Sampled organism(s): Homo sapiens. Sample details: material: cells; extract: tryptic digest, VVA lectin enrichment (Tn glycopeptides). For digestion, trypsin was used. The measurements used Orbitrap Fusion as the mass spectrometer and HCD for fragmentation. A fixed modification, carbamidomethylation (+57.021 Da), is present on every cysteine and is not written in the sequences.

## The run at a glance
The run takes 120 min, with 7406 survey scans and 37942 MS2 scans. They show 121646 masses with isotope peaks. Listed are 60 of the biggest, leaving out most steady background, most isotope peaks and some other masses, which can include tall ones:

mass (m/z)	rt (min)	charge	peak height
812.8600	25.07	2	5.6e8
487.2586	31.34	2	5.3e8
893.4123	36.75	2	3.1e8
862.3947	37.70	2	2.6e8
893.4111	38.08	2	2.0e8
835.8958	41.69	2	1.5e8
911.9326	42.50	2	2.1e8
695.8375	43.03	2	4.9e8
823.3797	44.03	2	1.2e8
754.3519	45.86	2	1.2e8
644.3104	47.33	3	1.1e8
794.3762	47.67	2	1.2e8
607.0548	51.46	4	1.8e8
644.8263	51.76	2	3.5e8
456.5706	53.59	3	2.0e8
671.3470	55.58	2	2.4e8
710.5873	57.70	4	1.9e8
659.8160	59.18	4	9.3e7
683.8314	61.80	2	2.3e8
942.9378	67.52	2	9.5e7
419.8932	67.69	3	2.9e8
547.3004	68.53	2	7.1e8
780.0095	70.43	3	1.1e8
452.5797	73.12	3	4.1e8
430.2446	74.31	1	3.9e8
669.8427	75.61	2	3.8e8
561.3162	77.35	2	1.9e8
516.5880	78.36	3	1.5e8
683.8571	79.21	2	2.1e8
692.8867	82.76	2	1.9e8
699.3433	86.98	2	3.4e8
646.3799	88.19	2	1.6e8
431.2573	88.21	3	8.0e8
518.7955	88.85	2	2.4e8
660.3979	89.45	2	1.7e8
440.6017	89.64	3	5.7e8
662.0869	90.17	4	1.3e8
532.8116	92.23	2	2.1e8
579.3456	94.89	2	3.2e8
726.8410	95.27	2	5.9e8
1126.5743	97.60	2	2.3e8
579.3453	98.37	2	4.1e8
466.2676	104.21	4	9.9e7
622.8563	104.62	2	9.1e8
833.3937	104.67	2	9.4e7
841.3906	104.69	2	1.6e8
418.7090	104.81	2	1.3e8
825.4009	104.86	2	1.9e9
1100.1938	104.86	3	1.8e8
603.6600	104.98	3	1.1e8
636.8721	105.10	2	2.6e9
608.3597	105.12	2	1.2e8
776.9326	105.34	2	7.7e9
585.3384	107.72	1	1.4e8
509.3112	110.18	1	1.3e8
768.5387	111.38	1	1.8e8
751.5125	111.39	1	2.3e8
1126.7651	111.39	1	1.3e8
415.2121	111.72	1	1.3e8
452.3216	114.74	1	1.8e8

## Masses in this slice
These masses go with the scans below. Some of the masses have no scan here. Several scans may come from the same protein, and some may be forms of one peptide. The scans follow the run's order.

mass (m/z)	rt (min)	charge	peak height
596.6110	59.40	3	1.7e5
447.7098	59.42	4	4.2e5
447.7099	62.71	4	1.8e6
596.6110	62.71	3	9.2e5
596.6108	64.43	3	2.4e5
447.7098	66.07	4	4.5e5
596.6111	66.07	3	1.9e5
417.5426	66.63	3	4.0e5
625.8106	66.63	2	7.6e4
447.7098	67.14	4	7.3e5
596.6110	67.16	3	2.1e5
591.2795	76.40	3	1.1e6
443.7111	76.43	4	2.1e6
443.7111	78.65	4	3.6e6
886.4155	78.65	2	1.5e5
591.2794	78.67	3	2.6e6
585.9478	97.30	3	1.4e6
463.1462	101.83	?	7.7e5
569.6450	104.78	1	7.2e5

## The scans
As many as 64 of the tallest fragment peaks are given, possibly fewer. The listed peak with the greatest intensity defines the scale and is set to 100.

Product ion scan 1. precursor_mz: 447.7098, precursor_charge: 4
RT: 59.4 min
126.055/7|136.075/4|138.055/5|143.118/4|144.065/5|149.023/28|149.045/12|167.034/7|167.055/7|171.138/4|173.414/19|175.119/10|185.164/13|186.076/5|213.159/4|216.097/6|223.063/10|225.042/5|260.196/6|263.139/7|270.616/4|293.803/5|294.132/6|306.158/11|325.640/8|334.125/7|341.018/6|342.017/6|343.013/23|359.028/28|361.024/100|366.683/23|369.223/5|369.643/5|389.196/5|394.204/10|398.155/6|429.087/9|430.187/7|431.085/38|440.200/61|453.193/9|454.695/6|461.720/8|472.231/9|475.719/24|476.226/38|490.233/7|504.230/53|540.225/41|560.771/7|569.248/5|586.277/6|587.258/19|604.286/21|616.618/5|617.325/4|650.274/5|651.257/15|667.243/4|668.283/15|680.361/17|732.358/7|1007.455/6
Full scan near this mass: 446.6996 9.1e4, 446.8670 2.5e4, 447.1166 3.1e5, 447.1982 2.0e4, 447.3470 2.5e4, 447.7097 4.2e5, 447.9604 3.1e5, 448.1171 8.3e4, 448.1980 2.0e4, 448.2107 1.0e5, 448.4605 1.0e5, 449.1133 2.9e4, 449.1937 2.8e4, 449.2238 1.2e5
Assignments:
175.119	y(1)
185.164	a(2)
213.159	b(2)
270.616	y(4)^2+
293.803	b(8)^3+
306.158	y(2)
325.640	y(5)-H2O^2+
366.683	b(7)^2+
389.196	y(3)-CH4SO
440.200	b(8)^2+
453.193	y(3)
475.719	b(9)^2+
476.226	y(4)-CH4SO
504.230	b(10)^2+
540.225	y(4)
560.771	b(11)^2+
604.286	y(5)-CH4SO
650.274	y(5)-H2O
651.257	y(5)-NH3
668.283	y(5)
732.358	b(7)
1007.455	b(10)
What it could be:
1) VLHHMGGM(+15.99)AGLQSM(+15.99)MR	highly likely, 85%
2) VLHHMGGM(+15.99)AGLQSMM(+15.99)R	less likely, 15%
Localization is not certain.
Protein: Signal recognition particle subunit SRP54 (SRP54, P61011)

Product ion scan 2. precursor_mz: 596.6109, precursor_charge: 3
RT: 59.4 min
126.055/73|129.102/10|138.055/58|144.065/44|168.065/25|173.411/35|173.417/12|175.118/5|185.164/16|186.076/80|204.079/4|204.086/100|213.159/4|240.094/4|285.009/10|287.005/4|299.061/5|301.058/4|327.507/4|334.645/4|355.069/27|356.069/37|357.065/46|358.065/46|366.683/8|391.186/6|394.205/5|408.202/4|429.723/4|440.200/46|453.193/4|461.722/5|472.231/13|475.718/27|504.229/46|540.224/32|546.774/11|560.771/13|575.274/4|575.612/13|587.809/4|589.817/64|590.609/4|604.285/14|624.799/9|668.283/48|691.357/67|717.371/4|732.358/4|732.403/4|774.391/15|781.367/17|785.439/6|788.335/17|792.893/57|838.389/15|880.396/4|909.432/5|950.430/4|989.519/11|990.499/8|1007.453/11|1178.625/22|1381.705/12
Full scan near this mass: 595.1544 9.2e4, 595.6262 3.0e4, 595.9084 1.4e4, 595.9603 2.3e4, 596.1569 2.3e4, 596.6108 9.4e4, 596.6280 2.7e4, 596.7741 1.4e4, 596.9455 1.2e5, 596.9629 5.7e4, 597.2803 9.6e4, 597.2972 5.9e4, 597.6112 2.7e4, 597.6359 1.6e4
The same neutral mass as scan 1, at another charge and at about the same time. Shared peaks include that scan's b(9)^2+, b(10), b(10)^2+, b(11)^2+, y(1), y(3), y(4) and y(5).
Assignments:
175.118	y(1)
185.164	a(2)
213.159	b(2)
334.645	y(5)^2+
366.683	b(7)^2+
391.186	y(6)^2+
440.200	b(8)^2+
453.193	y(3)
475.718	b(9)^2+
504.229	b(10)^2+
540.224	y(4)
560.771	b(11)^2+
575.274	prec-CH4SO^3+
590.609	prec-H2O^3+
604.285	y(5)-CH4SO
624.799	b(12)^2+
668.283	y(5)
717.371	y(6)-CH4SO
732.358	b(7)
774.391	y(7)-CH4SO
781.367	y(6)
788.335	y(14)^2+
838.389	y(7)
909.432	y(8)
950.430	b(9)
1007.453	b(10)
What it could be:
1) VLHHMGGM(+15.99)AGLQSM(+15.99)MR	about even, 50%
2) VLHHMGGM(+15.99)AGLQSMM(+15.99)R	about even, 45%
Localization is not certain.
Protein: Signal recognition particle subunit SRP54 (SRP54, P61011)

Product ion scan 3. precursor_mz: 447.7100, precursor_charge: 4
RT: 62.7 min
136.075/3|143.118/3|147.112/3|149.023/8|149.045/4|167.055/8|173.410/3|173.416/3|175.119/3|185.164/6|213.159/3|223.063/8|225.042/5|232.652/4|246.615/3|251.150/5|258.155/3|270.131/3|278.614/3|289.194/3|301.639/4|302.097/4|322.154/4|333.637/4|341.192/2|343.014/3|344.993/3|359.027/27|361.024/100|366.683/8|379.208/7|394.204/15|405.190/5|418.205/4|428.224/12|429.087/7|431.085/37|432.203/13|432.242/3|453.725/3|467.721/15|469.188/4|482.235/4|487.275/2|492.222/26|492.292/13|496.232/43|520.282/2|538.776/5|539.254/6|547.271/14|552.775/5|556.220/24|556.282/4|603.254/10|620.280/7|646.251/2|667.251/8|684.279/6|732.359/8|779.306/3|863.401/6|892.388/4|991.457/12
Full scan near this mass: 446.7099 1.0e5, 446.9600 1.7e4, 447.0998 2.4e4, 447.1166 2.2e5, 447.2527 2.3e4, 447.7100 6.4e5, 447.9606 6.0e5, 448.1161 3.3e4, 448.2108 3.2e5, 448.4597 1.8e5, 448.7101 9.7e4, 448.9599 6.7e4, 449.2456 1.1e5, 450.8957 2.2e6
The same precursor as scan 1, but 3 min later. A modification may sit on another residue here, which would move the fragments between the two sites. Recurring here: scan 1's b(2), b(7), b(7)^2+ and y(1).
Assignments:
175.119	y(1)
185.164	a(2)
213.159	b(2)
246.615	y(4)-CH4SO^2+
258.155	y(2)-CH4SO
278.614	y(4)^2+
322.154	y(2)
333.637	y(5)-H2O^2+
366.683	b(7)^2+
405.190	y(3)-CH4SO
432.203	b(8)^2+
467.721	b(9)^2+
469.188	y(3)
487.275	b(4)
492.222	y(4)-CH4SO
496.232	b(10)^2+
552.775	b(11)^2+
556.220	y(4)
620.280	y(5)-CH4SO
667.251	y(5)-NH3
684.279	y(5)
732.359	b(7)
863.401	b(8)
991.457	b(10)
What it could be:
1) VLHHMGGMAGLQSM(+15.99)M(+15.99)R	almost certain, 99%
Protein: Signal recognition particle subunit SRP54 (SRP54, P61011)

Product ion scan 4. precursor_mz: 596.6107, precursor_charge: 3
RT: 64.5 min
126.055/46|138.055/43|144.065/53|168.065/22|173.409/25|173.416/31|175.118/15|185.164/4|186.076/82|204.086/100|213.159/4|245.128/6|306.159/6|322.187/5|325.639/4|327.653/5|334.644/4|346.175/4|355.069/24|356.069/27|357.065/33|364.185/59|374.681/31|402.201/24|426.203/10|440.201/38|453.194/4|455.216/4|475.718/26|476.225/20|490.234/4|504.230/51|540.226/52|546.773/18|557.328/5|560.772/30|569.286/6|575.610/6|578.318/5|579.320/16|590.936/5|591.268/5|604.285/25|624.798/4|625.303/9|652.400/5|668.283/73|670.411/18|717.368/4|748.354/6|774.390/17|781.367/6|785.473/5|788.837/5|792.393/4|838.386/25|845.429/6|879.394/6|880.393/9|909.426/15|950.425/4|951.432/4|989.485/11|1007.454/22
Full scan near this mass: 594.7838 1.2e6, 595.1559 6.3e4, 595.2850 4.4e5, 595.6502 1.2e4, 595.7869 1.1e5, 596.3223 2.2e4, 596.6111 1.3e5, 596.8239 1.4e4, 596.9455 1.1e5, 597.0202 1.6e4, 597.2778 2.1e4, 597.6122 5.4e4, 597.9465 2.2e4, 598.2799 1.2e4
Same neutral mass as scan 1, at another charge, but 5 min later. A modification may sit on another residue here, which would move the fragments between the two sites. The peaks in common include scan 1's b(10), b(10)^2+, b(11)^2+, y(1), y(2), y(3), y(4) and y(5).
Assignments:
175.118	y(1)
185.164	a(2)
213.159	b(2)
306.159	y(2)
325.639	y(5)-H2O^2+
334.644	y(5)^2+
374.681	b(7)^2+
440.201	b(8)^2+
453.194	y(3)
455.216	y(8)^2+
475.718	b(9)^2+
476.225	y(4)-CH4SO
504.230	b(10)^2+
540.226	y(4)
560.772	b(11)^2+
590.936	prec-NH3^3+
591.268	prec-NH3^3+ iso1
604.285	y(5)-CH4SO
624.798	b(12)^2+
668.283	y(5)
717.368	y(6)-CH4SO
748.354	b(7)
774.390	y(7)-CH4SO
781.367	y(6)
838.386	y(7)
845.429	y(8)-CH4SO
879.394	b(8)
909.426	y(8)
950.425	b(9)
951.432	b(9) iso1
1007.454	b(10)
What it could be:
1) VLHHM(+15.99)GGMAGLQSM(+15.99)MR	more likely than not, 75%
2) VLHHM(+15.99)GGMAGLQSMM(+15.99)R	less likely, 20%
Localization is not certain.
Protein: Signal recognition particle subunit SRP54 (SRP54, P61011)

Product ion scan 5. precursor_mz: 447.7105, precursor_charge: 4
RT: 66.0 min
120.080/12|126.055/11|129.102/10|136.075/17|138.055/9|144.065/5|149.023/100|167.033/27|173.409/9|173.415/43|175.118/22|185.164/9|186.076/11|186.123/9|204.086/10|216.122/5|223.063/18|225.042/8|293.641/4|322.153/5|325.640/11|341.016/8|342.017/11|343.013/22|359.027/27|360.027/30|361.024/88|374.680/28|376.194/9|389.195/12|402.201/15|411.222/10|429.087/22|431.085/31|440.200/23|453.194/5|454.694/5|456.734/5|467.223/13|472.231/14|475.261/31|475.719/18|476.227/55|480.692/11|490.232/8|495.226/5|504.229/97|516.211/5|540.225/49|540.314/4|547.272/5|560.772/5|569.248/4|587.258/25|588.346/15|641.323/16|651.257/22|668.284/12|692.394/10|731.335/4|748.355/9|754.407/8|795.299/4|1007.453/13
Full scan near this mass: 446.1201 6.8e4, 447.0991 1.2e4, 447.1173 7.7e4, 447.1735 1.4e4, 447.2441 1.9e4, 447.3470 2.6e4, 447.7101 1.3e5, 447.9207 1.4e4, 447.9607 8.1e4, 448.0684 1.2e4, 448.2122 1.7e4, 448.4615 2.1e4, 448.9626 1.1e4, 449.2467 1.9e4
Same precursor as scan 1, but 7 min later. A modification may sit on another residue here, which would move the fragments between the two sites. The peaks in common include scan 1's b(9)^2+, b(10), b(10)^2+, b(11)^2+, y(1), y(3), y(4) and y(5).
Assignments:
175.118	y(1)
185.164	a(2)
322.153	y(2)
325.640	y(5)-H2O^2+
374.680	b(7)^2+
389.195	y(3)-CH4SO
440.200	b(8)^2+
453.194	y(3)
475.719	b(9)^2+
476.227	y(4)-CH4SO
495.226	b(10)-H2O^2+
504.229	b(10)^2+
540.225	y(4)
560.772	b(11)^2+
569.248	y(11)-NH3^2+
651.257	y(5)-NH3
668.284	y(5)
748.355	b(7)
1007.453	b(10)
What it could be:
1) VLHHM(+15.99)GGMAGLQSMM(+15.99)R	highly likely, 85%
2) VLHHM(+15.99)GGMAGLQSM(+15.99)MR	less likely, 10%
Localization is not certain.
Protein: Signal recognition particle subunit SRP54 (SRP54, P61011)

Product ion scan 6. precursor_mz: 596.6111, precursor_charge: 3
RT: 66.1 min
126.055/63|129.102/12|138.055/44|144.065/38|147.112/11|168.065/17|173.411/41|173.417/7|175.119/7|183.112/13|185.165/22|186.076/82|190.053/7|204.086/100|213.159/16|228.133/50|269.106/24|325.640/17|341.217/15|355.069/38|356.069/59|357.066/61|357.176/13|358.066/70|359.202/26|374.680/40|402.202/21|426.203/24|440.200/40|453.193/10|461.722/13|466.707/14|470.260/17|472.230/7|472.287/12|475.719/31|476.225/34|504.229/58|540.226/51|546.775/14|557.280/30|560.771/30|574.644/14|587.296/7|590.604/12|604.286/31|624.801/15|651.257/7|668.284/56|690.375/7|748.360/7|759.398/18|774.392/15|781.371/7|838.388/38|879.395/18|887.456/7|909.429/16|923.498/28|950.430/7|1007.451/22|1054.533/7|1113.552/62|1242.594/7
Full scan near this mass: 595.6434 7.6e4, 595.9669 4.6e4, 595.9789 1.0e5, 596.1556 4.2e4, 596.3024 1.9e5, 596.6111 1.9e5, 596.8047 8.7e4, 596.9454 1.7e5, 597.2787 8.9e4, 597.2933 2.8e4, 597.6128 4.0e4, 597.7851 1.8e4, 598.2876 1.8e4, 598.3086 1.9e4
The same neutral mass as scan 1, at another charge, but 7 min later. A modification may sit on another residue here, which would move the fragments between the two sites. Recurring here: scan 1's b(9)^2+, b(10), b(10)^2+, b(11)^2+, y(1), y(3), y(4) and y(5).
Assignments:
175.119	y(1)
185.165	a(2)
213.159	b(2)
325.640	y(5)-H2O^2+
374.680	b(7)^2+
440.200	b(8)^2+
453.193	y(3)
475.719	b(9)^2+
476.225	y(4)-CH4SO
504.229	b(10)^2+
540.226	y(4)
560.771	b(11)^2+
590.604	prec-H2O^3+
604.286	y(5)-CH4SO
624.801	b(12)^2+
651.257	y(5)-NH3
668.284	y(5)
748.360	b(7)
774.392	y(7)-CH4SO
781.371	y(6)
838.388	y(7)
879.395	b(8)
909.429	y(8)
950.430	b(9)
1007.451	b(10)
What it could be:
1) VLHHM(+15.99)GGMAGLQSMM(+15.99)R	about even, 60%
2) VLHHM(+15.99)GGMAGLQSM(+15.99)MR	less likely, 35%
Localization is not certain.
Protein: Signal recognition particle subunit SRP54 (SRP54, P61011)

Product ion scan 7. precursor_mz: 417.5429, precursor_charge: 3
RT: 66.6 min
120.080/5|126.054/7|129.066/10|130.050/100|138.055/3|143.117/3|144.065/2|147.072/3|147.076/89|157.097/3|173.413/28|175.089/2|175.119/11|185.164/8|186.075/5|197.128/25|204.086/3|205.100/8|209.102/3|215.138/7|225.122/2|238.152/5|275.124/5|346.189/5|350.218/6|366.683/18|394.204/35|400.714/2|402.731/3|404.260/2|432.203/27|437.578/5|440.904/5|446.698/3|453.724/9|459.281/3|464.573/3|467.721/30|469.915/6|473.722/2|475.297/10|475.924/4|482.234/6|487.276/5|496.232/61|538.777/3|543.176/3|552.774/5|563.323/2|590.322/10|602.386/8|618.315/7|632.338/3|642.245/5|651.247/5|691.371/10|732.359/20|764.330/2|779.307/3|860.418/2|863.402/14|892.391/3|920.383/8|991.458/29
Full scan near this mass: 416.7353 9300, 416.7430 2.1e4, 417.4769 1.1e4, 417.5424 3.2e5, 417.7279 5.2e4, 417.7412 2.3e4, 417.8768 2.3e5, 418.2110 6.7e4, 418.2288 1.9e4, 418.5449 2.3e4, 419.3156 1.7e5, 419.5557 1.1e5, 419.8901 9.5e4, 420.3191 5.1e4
Compared with scan 3, this peptide measures about 537.20 Da lighter. The peaks in common include scan 3's b(7), b(7)^2+, b(8), b(8)^2+, b(9)^2+, b(10), b(10)^2+ and b(11)^2+. Moved by the same mass: scan 3's y(5) to 147.076 (y(1) here).
Assignments:
129.066	y(1)-H2O
130.050	y(1)-NH3
147.076	y(1)
185.164	a(2)
275.124	int. HH
350.218	b(3)
366.683	b(7)^2+
432.203	b(8)^2+
459.281	a(4)
467.721	b(9)^2+
487.276	b(4)
496.232	b(10)^2+
552.774	b(11)^2+
590.322	a(5)
618.315	b(5)
732.359	b(7)
863.402	b(8)
991.458	b(10)
What it could be:
1) VLHHMGGMAGLQ	almost certain, 99%
Protein: Signal recognition particle subunit SRP54 (SRP54, P61011)

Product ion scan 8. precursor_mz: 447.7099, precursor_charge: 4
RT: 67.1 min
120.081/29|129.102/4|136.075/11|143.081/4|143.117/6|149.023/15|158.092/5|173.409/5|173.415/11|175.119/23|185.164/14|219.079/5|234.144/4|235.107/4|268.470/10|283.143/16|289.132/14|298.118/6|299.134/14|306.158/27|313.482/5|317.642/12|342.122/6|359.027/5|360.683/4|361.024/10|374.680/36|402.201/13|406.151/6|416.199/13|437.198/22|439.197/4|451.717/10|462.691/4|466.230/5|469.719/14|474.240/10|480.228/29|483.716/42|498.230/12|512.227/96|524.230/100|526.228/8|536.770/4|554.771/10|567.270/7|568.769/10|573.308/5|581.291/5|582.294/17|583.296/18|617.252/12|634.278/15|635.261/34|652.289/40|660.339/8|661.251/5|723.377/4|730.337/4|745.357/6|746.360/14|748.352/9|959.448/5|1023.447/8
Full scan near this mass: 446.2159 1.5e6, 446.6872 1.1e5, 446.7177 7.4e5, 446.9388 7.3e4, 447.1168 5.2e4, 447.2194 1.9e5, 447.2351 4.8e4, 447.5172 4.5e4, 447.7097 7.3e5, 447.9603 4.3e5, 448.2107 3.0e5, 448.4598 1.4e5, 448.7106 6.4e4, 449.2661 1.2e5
The same precursor as scan 5. A modification may sit on another residue here, which would move the fragments between the two sites. The peaks in common include that scan's b(7), b(7)^2+ and y(1).
Assignments:
158.092	y(1)-NH3
175.119	y(1)
185.164	a(2)
219.079	int. M(+15.99)A
289.132	y(2)-NH3
299.134	b(8)^3+
306.158	y(2)
317.642	y(5)-H2O^2+
342.122	int. HM(+15.99)G
374.680	b(7)^2+
437.198	y(3)
439.197	b(8)-H2O^2+
483.716	b(9)^2+
512.227	b(10)^2+
524.230	y(4)
568.769	b(11)^2+
634.278	y(5)-H2O
635.261	y(5)-NH3
652.289	y(5)
730.337	b(7)-H2O
748.352	b(7)
959.448	b(10)-CH4SO
1023.447	b(10)
What it could be:
1) VLHHM(+15.99)GGM(+15.99)AGLQSMMR	almost certain, 99%
Protein: Signal recognition particle subunit SRP54 (SRP54, P61011)
Looks chimeric with: HIGVCISVANNR, charge 3, m/z 447.24; its peaks: y(4) 474.240, b(5) 567.270, y(5) 573.308, y(6) 660.339

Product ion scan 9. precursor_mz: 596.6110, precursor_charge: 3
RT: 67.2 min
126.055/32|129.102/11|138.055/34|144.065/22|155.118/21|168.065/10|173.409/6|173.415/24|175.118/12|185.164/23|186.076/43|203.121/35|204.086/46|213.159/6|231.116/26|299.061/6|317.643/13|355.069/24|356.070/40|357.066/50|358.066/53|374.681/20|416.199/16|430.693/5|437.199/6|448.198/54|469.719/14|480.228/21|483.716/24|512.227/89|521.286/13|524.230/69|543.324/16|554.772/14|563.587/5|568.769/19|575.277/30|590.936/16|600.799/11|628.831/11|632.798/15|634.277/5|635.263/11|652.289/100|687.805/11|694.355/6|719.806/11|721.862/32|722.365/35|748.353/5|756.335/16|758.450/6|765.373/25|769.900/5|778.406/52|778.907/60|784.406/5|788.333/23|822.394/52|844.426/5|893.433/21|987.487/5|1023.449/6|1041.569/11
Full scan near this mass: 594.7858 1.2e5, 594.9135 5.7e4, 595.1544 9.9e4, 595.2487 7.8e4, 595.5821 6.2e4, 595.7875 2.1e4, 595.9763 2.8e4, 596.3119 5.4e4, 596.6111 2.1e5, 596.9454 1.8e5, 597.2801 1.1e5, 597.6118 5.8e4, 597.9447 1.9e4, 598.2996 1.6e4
Same neutral mass as scan 8, in a different charge state and at about the same time. Recurring here: that scan's b(9)^2+, b(10), b(10)^2+, b(11)^2+, y(1), y(3), y(4) and y(5).
Assignments:
175.118	y(1)
185.164	a(2)
213.159	b(2)
317.643	y(5)-H2O^2+
374.681	b(7)^2+
437.199	y(3)
448.198	b(8)^2+
483.716	b(9)^2+
512.227	b(10)^2+
524.230	y(4)
563.587	y(15)^3+
568.769	b(11)^2+
575.277	prec-CH4SO^3+
590.936	prec-NH3^3+
632.798	b(12)^2+
634.277	y(5)-H2O
635.263	y(5)-NH3
652.289	y(5)
687.805	y(13)-CH4SO^2+
719.806	y(13)^2+
748.353	b(7)
756.335	y(14)-CH4SO^2+
765.373	y(6)
788.333	y(14)^2+
822.394	y(7)
893.433	y(8)
1023.449	b(10)
What it could be:
1) VLHHM(+15.99)GGM(+15.99)AGLQSMMR	almost certain, 99%
Protein: Signal recognition particle subunit SRP54 (SRP54, P61011)

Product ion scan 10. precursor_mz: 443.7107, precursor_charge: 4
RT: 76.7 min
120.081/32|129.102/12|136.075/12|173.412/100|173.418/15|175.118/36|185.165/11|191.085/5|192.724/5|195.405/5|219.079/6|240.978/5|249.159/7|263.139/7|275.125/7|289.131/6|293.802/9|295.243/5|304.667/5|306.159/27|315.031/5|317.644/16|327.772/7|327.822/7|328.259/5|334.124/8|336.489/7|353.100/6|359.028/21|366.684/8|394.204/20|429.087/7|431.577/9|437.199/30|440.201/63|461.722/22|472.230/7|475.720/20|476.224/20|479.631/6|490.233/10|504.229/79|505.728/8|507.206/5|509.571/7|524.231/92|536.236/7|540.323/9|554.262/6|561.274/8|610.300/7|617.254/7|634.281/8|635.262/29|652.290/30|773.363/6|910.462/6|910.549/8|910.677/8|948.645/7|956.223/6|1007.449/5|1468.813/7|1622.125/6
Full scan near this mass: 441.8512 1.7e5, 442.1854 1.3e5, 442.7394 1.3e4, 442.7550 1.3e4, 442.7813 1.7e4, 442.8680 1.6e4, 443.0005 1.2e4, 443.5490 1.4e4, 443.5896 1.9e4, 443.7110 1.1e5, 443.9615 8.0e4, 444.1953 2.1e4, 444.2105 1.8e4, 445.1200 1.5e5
Relative to scan 1, the neutral mass is about 16.00 Da lighter. Shared peaks include scan 1's b(7)^2+, b(8)^2+, b(8)^3+, b(9)^2+, b(10), b(10)^2+, y(1) and y(2). Moved by the same mass: scan 1's y(3) to 437.199, y(4) to 524.231, y(5) to 652.290.
Assignments:
175.118	y(1)
185.165	a(2)
191.085	int. M(+15.99)A-CO
219.079	int. M(+15.99)A
275.125	int. HH
289.131	y(2)-NH3
293.802	b(8)^3+
306.159	y(2)
317.644	y(5)-H2O^2+
336.489	b(10)^3+
366.684	b(7)^2+
437.199	y(3)
440.201	b(8)^2+
475.720	b(9)^2+
476.224	b(9)^2+ iso1
504.229	b(10)^2+
507.206	y(4)-NH3
524.231	y(4)
634.281	y(5)-H2O
635.262	y(5)-NH3
652.290	y(5)
1007.449	b(10)
What it could be:
1) VLHHMGGM(+15.99)AGLQSMMR	highly likely, 85%
2) VLHHM(+15.99)GGMAGLQSMMR	less likely, 10%
Localization is not certain.
Protein: Signal recognition particle subunit SRP54 (SRP54, P61011)

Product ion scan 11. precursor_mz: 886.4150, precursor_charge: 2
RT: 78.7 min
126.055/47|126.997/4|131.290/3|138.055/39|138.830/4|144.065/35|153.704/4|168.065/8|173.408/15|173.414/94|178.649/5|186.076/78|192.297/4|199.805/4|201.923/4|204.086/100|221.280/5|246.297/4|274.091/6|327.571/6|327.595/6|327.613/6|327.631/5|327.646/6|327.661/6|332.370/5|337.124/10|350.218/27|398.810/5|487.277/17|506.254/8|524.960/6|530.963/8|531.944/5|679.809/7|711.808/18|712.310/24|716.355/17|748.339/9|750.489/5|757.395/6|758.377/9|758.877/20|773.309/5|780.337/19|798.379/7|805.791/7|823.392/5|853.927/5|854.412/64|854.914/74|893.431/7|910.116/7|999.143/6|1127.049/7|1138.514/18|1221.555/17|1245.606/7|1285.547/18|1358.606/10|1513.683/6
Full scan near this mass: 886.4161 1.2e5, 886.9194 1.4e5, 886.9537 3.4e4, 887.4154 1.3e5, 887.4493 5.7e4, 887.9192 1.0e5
Relative to scan 9, this peptide measures about 16.00 Da lighter. The peaks in common include that scan's y(8). Shifted by that mass, divided by the ion's charge: that scan's y(13)^2+ to 711.808, y(14)^2+ to 780.337.
Assignments:
350.218	b(3)
487.277	b(4)
679.809	y(13)-CH4SO^2+
711.808	y(13)^2+
712.310	y(13)^2+ iso1
748.339	y(14)-CH4SO^2+
780.337	y(14)^2+
854.412	prec-CH4SO^2+
854.914	prec-CH4SO^2+ iso1
893.431	y(8)
1138.514	y(11)
1221.555	y(12)-CH4SO
1285.547	y(12)
1358.606	y(13)-CH4SO
What it could be:
1) VLHHM(+15.99)GGMAGLQSMMR	highly likely, 90%
Protein: Signal recognition particle subunit SRP54 (SRP54, P61011)

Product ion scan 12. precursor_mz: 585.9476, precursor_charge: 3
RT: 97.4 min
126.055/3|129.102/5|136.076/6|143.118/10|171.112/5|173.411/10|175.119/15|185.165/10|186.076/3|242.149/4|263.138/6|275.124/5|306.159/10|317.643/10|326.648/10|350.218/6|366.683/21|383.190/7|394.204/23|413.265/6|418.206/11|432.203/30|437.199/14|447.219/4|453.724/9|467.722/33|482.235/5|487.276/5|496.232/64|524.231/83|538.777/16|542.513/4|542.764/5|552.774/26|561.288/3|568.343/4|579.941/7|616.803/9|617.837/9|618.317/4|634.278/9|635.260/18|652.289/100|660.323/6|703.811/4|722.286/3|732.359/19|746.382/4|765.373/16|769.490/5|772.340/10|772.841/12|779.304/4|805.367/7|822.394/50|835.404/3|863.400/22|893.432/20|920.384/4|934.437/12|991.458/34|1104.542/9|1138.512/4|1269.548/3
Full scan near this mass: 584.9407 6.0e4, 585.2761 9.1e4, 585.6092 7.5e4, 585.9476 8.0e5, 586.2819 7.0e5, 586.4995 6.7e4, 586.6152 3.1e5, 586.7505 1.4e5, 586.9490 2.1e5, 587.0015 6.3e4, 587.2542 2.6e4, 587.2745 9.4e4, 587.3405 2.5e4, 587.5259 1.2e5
Compared with scan 10, the neutral mass is about 15.99 Da lighter. The peaks in common include scan 10's b(7)^2+, y(1), y(2), y(3), y(4) and y(5). Shifted by that mass, divided by the ion's charge: scan 10's b(8)^2+ to 432.203, b(9)^2+ to 467.722, b(10) to 991.458, b(10)^2+ to 496.232.
Assignments:
143.118	int. GL-CO
171.112	int. GL
175.119	y(1)
185.165	a(2)
242.149	int. LQ
275.124	int. HH
306.159	y(2)
317.643	y(5)-H2O^2+
326.648	y(5)^2+
350.218	b(3)
366.683	b(7)^2+
383.190	y(6)^2+
432.203	b(8)^2+
437.199	y(3)
447.219	y(8)^2+
467.722	b(9)^2+
487.276	b(4)
496.232	b(10)^2+
524.231	y(4)
552.774	b(11)^2+
579.941	prec-H2O^3+
616.803	b(12)^2+
618.317	b(5)
634.278	y(5)-H2O
635.260	y(5)-NH3
652.289	y(5)
660.323	b(13)^2+
703.811	y(13)^2+
732.359	b(7)
765.373	y(6)
772.340	y(14)^2+
772.841	y(14)^2+ iso1
805.367	y(7)-NH3
822.394	y(7)
835.404	a(8)
863.400	b(8)
893.432	y(8)
934.437	b(9)
991.458	b(10)
1104.542	b(11)
1138.512	y(11)
1269.548	y(12)
What it could be:
1) VLHHMGGMAGLQSMMR	almost certain, 99%
Protein: Signal recognition particle subunit SRP54 (SRP54, P61011)

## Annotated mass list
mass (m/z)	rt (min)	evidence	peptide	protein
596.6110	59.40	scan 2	VLHHMGGM(+15.99)AGLQSM(+15.99)MR (site uncertain)	SRP54
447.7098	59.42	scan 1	VLHHMGGM(+15.99)AGLQSM(+15.99)MR (site uncertain)	SRP54
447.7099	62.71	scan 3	VLHHMGGMAGLQSM(+15.99)M(+15.99)R	SRP54
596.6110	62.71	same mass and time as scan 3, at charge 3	VLHHMGGMAGLQSM(+15.99)M(+15.99)R	SRP54
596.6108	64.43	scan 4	VLHHM(+15.99)GGMAGLQSM(+15.99)MR (site uncertain)	SRP54
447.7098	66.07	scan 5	VLHHM(+15.99)GGMAGLQSMM(+15.99)R (site uncertain)	SRP54
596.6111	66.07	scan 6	VLHHM(+15.99)GGMAGLQSMM(+15.99)R (site uncertain)	SRP54
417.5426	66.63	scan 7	VLHHMGGMAGLQ	SRP54
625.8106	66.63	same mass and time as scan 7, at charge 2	VLHHMGGMAGLQ	SRP54
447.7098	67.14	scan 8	VLHHM(+15.99)GGM(+15.99)AGLQSMMR	SRP54
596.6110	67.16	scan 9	VLHHM(+15.99)GGM(+15.99)AGLQSMMR	SRP54
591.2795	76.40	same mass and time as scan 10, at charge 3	VLHHMGGM(+15.99)AGLQSMMR (site uncertain)	SRP54
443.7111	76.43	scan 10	VLHHMGGM(+15.99)AGLQSMMR (site uncertain)	SRP54
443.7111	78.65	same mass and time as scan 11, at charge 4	VLHHM(+15.99)GGMAGLQSMMR	SRP54
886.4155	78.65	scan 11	VLHHM(+15.99)GGMAGLQSMMR	SRP54
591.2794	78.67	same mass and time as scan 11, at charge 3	VLHHM(+15.99)GGMAGLQSMMR	SRP54
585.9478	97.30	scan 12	VLHHMGGMAGLQSMMR	SRP54
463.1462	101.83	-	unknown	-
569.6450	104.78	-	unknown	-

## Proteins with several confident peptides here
- Scans 1, 2, 3, 4, 5, 6, 7, 8, 9, 10, 11 and 12: 2 peptides of Signal recognition particle subunit SRP54 (SRP54, P61011). These scans cover residues 470-485 of its 504 residues.